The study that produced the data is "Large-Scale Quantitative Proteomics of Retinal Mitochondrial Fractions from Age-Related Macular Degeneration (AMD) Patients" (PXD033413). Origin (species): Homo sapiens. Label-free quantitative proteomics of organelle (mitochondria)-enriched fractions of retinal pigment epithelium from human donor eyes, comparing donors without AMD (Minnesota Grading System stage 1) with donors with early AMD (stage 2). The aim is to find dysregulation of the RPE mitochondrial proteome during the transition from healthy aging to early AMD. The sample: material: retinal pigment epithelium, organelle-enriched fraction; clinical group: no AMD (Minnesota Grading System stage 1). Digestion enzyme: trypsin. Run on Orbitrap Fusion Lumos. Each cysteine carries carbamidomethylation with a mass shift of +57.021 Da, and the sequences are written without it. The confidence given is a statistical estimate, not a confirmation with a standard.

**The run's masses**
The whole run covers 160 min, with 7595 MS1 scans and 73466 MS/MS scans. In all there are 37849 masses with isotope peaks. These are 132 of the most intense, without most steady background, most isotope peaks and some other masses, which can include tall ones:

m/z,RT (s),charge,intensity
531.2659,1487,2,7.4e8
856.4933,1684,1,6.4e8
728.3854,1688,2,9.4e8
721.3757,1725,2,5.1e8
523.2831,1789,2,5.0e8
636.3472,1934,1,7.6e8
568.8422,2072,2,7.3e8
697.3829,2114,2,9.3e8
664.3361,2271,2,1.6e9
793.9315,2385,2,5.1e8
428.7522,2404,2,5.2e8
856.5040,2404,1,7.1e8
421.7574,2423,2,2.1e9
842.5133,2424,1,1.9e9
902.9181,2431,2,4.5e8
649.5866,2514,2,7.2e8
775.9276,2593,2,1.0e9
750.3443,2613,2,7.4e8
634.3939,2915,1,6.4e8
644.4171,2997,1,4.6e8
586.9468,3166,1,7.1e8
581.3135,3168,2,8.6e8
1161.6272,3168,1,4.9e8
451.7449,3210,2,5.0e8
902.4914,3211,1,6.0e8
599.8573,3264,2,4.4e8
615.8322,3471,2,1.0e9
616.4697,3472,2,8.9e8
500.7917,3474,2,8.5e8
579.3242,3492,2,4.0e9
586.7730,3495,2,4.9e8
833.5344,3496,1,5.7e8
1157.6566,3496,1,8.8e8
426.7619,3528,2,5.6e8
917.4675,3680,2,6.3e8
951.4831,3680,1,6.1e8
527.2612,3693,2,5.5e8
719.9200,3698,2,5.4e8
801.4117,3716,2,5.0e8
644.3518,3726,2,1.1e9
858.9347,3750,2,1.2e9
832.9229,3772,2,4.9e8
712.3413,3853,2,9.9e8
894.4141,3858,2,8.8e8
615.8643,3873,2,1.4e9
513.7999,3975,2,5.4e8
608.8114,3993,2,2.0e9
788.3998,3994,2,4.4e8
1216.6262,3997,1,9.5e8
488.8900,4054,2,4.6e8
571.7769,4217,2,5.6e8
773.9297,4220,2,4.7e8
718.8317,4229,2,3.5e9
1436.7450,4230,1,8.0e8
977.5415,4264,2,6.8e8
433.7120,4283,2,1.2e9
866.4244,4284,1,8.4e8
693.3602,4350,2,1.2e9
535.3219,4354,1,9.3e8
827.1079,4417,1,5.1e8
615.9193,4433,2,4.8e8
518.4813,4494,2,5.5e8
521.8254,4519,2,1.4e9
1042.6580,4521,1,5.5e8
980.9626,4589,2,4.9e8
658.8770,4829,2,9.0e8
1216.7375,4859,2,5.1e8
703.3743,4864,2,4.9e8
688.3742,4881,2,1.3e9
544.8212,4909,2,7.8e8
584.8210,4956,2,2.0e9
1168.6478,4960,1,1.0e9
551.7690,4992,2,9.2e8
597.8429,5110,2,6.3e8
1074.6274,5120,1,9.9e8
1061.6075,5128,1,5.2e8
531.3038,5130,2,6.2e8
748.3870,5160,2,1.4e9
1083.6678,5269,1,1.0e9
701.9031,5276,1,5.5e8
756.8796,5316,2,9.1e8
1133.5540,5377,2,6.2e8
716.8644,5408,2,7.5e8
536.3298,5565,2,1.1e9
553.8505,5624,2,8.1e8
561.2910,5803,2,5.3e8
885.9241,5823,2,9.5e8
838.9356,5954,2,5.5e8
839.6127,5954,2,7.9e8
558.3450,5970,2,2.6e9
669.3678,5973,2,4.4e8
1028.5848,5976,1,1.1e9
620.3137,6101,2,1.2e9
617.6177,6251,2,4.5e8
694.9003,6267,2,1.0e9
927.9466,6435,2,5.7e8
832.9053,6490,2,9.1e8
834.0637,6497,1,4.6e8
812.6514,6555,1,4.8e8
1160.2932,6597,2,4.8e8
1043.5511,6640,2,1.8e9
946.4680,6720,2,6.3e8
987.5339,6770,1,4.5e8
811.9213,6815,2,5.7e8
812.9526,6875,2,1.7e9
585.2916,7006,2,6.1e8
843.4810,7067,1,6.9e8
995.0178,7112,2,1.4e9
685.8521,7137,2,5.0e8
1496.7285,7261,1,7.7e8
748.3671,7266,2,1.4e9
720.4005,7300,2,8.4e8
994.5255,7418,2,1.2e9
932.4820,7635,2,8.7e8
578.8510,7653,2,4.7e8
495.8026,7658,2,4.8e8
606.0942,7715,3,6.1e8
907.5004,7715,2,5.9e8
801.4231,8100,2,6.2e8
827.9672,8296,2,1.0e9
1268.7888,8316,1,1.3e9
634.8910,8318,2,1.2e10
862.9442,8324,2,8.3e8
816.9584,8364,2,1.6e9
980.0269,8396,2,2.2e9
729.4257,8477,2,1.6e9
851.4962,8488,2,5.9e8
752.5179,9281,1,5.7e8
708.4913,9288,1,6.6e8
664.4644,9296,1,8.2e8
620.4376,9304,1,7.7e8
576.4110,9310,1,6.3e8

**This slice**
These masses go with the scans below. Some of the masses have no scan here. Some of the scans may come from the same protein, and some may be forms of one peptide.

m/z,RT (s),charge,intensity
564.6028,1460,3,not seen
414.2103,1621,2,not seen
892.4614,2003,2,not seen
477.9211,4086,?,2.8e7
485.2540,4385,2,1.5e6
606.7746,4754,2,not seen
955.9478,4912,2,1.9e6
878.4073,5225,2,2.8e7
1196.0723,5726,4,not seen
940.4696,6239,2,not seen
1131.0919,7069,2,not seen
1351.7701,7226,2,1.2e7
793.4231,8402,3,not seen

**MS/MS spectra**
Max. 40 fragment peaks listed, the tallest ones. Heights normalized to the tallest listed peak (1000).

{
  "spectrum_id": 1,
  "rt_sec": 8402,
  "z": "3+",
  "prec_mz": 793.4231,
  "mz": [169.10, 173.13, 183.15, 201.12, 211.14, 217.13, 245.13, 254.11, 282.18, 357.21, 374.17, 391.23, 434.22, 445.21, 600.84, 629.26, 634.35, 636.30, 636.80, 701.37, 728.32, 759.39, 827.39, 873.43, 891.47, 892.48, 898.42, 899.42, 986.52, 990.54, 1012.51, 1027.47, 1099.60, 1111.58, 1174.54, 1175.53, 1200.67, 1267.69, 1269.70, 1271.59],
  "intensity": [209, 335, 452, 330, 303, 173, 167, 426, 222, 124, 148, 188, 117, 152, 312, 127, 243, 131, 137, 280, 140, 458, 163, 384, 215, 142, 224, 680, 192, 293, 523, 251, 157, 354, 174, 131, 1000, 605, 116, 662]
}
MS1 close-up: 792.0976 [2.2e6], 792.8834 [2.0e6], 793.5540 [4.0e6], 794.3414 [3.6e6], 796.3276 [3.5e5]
Interpreted peaks: y4 434.22, y7 +PLD 759.39, y8 +N 873.43, y9 +I 986.52, y10 +I 1099.60, y12 +PA 1267.69, y12(2+) 634.35, b8 899.42, b9 +L 1012.51, b10 +V 1111.58, a2 201.12, int. PAI 282.18
Putative peptide: IDHLSFGELVPAIINPLDGTEK
Est. probability: 90%
Next best: none found
Source protein: Endoplasmic reticulum-Golgi intermediate compartment protein 2 (ERGIC2, Q96RQ1)
Likely also present: SILPFEAVVCMYR (2+, m/z 792.90): y5 728.32, y6 827.39, y7 898.42, y8 1027.47, y9 1174.54, y10 1271.59

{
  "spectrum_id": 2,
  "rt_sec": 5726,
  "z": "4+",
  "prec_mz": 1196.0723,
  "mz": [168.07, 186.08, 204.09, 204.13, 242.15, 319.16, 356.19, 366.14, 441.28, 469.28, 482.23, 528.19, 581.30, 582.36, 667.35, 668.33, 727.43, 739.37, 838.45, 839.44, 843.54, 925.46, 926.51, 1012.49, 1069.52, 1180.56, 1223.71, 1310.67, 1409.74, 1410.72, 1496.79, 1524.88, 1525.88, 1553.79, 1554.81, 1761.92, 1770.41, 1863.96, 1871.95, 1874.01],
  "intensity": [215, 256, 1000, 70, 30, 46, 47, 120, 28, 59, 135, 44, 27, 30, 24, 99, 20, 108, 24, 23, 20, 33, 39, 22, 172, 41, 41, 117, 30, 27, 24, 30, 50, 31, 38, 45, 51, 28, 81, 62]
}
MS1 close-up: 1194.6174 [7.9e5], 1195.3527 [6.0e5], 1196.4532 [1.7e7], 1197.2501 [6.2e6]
Interpreted peaks: y2 +GK 204.13, y3 +D 319.16, y4 +Y 482.23, y5 +V 581.30, y6 +S 668.33, y7 +A 739.37, y8 +V 838.45, y9 +S 925.46, y10 +S 1012.49, y11 +G 1069.52, y13 +LQ 1310.67, y14 +V 1409.74, y15 +S 1496.79, y16 +G 1553.79, b2 +IQ 242.15, b3 +N 356.19, b4 +I 469.28, b5 +L 582.36, b11 1223.71, b14 +TTV 1524.88, y12-NH3 1180.56, ox HexNAc-2H2O 168.07, ox HexNAc-H2O 186.08, ox HexNAc 204.09, ox HexHexNAc 366.14, ox Hex2HexNAc 528.19, Y0(2+) 1770.41, Y1(2+) 1871.95, b14 13C 1525.88, y16 13C 1554.81
Putative peptide: IQNILSEKPTVTTVYANNGSVLQGSSVASVYDGK carrying about 1241 Da of N-glycan of unsettled composition
Est. probability: 90%
Next best: none found
Source protein: Serum paraoxonase/arylesterase 2 (PON2, Q15165)

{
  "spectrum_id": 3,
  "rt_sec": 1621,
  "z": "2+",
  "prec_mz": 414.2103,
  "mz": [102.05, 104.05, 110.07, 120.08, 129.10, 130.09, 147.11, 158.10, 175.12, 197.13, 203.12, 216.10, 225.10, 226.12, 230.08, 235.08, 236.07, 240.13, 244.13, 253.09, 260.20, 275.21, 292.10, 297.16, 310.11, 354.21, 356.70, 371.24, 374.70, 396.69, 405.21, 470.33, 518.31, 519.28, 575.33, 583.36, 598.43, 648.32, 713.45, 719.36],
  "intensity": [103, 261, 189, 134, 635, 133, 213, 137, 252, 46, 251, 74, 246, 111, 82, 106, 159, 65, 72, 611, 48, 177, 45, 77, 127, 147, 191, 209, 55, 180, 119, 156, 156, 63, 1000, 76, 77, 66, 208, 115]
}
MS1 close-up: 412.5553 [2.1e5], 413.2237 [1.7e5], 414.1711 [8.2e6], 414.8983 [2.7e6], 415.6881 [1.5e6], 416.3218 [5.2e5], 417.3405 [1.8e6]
Interpreted peaks: y1 +R 175.12, y3 +PV 371.24, y4 +F 518.31, y5 +G 575.33, y6(2+) +H 356.70, b2 +DH 253.09, b3 +G 310.11, y3-NH3 354.21, b2-H2O 235.08, b3-H2O 292.10, a2 225.10, prec-H2O(2+) 405.21, int. PV 197.13, Imm-H 110.07, Imm-F 120.08
Putative peptide: DHGFPVR
Est. probability: 99%
Next best: none found
Source protein: Sulfite oxidase, mitochondrial (SUOX, P51687)

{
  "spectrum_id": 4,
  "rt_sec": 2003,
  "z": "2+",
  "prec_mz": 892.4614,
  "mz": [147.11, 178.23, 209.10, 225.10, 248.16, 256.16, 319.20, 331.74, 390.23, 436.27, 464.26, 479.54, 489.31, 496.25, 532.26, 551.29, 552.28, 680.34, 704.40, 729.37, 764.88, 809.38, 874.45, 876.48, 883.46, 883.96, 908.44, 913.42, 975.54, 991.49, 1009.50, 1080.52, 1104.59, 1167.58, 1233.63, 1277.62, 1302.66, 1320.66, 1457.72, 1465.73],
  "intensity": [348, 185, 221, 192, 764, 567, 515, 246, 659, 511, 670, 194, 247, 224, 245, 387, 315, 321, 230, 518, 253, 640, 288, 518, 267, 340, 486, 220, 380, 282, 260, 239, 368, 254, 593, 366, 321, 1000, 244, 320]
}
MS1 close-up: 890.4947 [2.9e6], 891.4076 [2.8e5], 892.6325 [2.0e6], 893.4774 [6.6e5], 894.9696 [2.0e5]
Interpreted peaks: y1 +K 147.11, y2 +T 248.16, y3 +A 319.20, y4 +A 390.23, y5 +V 489.31, y7 +SQ 704.40, y9 +TA 876.48, y10 +V 975.54, y11 +E 1104.59, y12 +E 1233.63, y13 +S 1320.66, y14 +H 1457.72, y14(2+) 729.37, y15(2+) +A 764.88, b3 +AAL 256.16, b5 +AH 464.26, b6 +S 551.29, b7 +E 680.34, b8 +E 809.38, b9 +V 908.44, b10 +T 1009.50, b11 +A 1080.52, b12 +S 1167.58, b15 +QVA 1465.73, y13-H2O 1302.66, b10-H2O 991.49, b10-H2O(2+) 496.25, b13-H2O 1277.62, a5 436.27, prec-H2O(2+) 883.46, prec-NH3(2+) 883.96, int. AH 209.10, int. HS 225.10
Putative peptide: AALAHSEEVTASQVAATK
Est. probability: 99%
Next best: none found
Source protein: Plectin (PLEC, Q15149)

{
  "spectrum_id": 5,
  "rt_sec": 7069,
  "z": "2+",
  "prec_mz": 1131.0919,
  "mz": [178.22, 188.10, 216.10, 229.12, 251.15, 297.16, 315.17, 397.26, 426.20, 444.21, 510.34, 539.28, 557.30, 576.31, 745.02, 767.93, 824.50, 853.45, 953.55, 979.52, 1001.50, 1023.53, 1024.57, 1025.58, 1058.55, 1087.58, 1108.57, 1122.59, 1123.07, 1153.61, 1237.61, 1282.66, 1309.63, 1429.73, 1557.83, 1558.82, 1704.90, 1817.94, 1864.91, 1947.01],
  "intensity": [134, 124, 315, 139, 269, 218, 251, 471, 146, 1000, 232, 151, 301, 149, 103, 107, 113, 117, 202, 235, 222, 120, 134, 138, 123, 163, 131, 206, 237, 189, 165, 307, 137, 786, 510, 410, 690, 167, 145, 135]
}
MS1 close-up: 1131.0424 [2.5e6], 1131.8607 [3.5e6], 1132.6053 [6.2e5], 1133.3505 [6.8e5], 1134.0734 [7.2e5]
Interpreted peaks: y3 +HLK 397.26, y4 +L 510.34, y7 +NSL 824.50, y8 +E 953.55, y9 +A 1024.57, y10 +E 1153.61, y11 +E 1282.66, y12 +F 1429.73, y13 +K 1557.83, y14 +F 1704.90, y16 +EI 1947.01, b2 +NT 216.10, b3 +V 315.17, b4 +E 444.21, b5 +I 557.30, b8 +FKF 979.52, b9 +E 1108.57, b10 +E 1237.61, b16 1864.91, b17(2+) +H 1001.50, b3-H2O 297.16, b4-H2O 426.20, b5-H2O 539.28, a2 188.10, prec-NH3(2+) 1122.59, int. VE 229.12, int. LH 251.15
Putative peptide: NTVEIFKFEEAENSLLHLK
Est. probability: 99%
Next best: none found
Source protein: Serum paraoxonase/arylesterase 2 (PON2, Q15165)

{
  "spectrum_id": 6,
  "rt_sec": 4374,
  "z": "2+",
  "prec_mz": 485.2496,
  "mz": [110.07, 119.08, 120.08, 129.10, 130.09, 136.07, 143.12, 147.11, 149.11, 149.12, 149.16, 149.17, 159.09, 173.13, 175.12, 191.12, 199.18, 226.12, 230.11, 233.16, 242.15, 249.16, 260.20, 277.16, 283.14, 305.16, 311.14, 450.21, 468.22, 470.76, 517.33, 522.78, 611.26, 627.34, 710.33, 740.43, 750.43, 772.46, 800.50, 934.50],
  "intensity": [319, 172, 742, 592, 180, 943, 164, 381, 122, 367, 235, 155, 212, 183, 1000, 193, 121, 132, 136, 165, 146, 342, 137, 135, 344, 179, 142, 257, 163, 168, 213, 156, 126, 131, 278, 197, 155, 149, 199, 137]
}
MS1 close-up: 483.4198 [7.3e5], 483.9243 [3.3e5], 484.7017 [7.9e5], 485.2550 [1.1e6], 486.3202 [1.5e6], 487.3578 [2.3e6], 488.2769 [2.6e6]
Interpreted peaks: none made
Putative peptide: no reliable match

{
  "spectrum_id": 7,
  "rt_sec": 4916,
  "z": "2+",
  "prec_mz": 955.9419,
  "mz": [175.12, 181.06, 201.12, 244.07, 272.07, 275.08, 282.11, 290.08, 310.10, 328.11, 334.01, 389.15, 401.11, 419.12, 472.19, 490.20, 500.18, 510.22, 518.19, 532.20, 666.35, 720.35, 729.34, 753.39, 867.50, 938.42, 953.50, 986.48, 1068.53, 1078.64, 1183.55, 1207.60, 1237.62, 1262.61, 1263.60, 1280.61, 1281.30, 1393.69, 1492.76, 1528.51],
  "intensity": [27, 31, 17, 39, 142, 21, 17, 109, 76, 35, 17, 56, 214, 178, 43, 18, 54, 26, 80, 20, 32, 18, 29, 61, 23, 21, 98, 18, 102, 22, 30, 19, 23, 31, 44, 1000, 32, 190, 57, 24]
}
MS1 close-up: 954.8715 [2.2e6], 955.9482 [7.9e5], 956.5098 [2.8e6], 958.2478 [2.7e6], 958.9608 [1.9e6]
Interpreted peaks: y1 +R 175.12, y5 666.35, y6 +S 753.39, y8 +TV 953.50, y9 +D 1068.53, y10 +D 1183.55, y11 +P 1280.61, y12 +L 1393.69, y13 +V 1492.76, b2 +EC 290.08, b3 +E 419.12, b4 +V 518.19, y11-H2O 1262.61, b2-H2O 272.07, b3-H2O 401.11, b4-H2O 500.18, a4 490.20, int. TV 201.12, int. PDD 328.11, int. CEV 389.15
Putative peptide: ECEVLPDDTVSTLYNR
Est. probability: 99%
Next best: none found
Source protein: Cytosolic 10-formyltetrahydrofolate dehydrogenase (ALDH1L1, O75891)

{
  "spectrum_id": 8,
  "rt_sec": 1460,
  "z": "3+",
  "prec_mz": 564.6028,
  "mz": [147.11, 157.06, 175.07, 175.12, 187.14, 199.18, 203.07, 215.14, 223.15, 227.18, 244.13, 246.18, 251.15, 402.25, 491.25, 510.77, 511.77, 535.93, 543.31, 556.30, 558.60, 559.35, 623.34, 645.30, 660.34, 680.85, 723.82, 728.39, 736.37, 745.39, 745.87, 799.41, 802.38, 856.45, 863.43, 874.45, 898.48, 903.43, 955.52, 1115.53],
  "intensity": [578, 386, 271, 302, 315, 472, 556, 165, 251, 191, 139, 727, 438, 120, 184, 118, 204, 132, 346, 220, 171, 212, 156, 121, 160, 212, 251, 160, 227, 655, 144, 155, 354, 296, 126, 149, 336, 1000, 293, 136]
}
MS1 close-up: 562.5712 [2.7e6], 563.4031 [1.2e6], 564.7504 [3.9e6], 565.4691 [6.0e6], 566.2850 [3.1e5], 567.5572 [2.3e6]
Interpreted peaks: y1 +K 147.11, y2 +V 246.18, y5 +ALE 559.35, y8 +EGE 874.45, y11(2+) +KDK 623.34, y12(2+) +D 680.85, b2 +SD 203.07, b13(2+) 723.82, y7-NH3 728.39, y8-H2O 856.45, y13-H2O(2+) 736.37, a2 175.07, prec-H2O(3+) 558.60
Putative peptide: SDEDKDKEGEALEVK
Est. probability: 99%
Next best: none found
Source protein: Mitochondrial import receptor subunit TOM70 (TOMM70, O94826)

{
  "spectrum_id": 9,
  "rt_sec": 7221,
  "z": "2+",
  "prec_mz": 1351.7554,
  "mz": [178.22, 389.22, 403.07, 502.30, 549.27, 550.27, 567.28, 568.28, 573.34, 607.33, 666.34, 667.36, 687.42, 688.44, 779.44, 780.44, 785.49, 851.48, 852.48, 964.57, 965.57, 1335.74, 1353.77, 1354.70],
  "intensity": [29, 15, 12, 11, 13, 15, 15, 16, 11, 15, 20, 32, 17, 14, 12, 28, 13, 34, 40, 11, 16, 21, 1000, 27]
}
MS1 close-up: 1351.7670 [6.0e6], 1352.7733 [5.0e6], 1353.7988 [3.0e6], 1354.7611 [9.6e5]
Interpreted peaks: none made
Putative peptide: unassigned

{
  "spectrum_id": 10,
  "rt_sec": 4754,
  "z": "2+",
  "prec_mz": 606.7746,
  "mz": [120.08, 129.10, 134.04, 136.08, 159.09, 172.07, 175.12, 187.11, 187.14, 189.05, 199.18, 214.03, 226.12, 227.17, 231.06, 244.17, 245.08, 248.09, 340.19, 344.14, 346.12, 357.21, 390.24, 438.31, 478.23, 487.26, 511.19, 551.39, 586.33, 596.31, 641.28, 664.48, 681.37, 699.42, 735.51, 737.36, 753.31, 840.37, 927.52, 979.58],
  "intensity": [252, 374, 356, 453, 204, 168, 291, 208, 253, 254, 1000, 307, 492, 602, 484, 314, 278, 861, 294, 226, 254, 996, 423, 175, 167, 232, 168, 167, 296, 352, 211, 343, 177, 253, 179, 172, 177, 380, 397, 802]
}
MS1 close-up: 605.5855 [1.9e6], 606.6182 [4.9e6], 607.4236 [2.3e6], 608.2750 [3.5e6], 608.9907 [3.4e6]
Interpreted peaks: y1 +D 134.04, y2 +N 248.09, b2 +IL 227.17, b3 +Y 390.24, b6 +MTD 737.36, y2-NH3 231.06, a2 199.18, int. DEV 344.14, int. TDE 346.12, int. YMTD 511.19, Imm-Y 136.08
Putative peptide: ILYMTDEVND
Est. probability: 99%
Next best: none found
Source protein: Cytochrome c oxidase subunit 2 (MT-CO2, P00403)

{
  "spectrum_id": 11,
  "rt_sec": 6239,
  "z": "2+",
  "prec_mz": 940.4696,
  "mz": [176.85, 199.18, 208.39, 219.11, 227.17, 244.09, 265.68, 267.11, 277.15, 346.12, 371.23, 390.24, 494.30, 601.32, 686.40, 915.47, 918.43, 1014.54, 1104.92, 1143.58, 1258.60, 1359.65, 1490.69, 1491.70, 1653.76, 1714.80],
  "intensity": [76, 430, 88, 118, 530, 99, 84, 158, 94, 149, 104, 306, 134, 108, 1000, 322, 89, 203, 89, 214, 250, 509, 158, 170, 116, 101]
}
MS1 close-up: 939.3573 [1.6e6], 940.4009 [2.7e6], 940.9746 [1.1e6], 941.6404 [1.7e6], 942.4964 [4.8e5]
Interpreted peaks: y6 686.40, y8 +ND 915.47, y9 +V 1014.54, y10 +E 1143.58, y11 +D 1258.60, y12 +T 1359.65, y13 +M 1490.69, y14 +Y 1653.76, b2 +IL 227.17, b3 +Y 390.24, a2 199.18, int. LY 277.15, int. TDE 346.12, y13 13C 1491.70
Putative peptide: ILYMTDEVNDPS(fo)LTIK
Est. probability: 45%
Next best: ILYMTDEVNDPSLT(fo)IK (45%)
These differ only in where the modification sits.
Source protein: Cytochrome c oxidase subunit 2 (MT-CO2, P00403)

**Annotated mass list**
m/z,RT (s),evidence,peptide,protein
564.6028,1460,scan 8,SDEDKDKEGEALEVK,TOMM70
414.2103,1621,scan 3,DHGFPVR,SUOX
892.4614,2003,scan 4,AALAHSEEVTASQVAATK,PLEC
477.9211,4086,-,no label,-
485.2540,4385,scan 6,no label,-
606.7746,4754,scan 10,ILYMTDEVND,MT-CO2
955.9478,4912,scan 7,ECEVLPDDTVSTLYNR,ALDH1L1
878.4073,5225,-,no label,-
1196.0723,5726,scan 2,"IQNILSEKPTVTTVYANNGSVLQGSSVASVYDGK, glycosylated (about 1241 Da of glycan, composition uncertain)",PON2
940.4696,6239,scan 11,ILYMTDEVNDPS(fo)LTIK (site uncertain),MT-CO2
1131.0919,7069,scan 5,NTVEIFKFEEAENSLLHLK,PON2
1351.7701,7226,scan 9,no label,-
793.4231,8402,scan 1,IDHLSFGELVPAIINPLDGTEK,ERGIC2

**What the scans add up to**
- Scans 2 and 5: 2 peptides of Serum paraoxonase/arylesterase 2 (PON2, Q15165). These scans cover residues 138-156 and 306-339 of its 354 residues.
- Scans 10 and 11: 2 peptides of Cytochrome c oxidase subunit 2 (MT-CO2, P00403). These scans cover residues 83-98 of its 227 residues.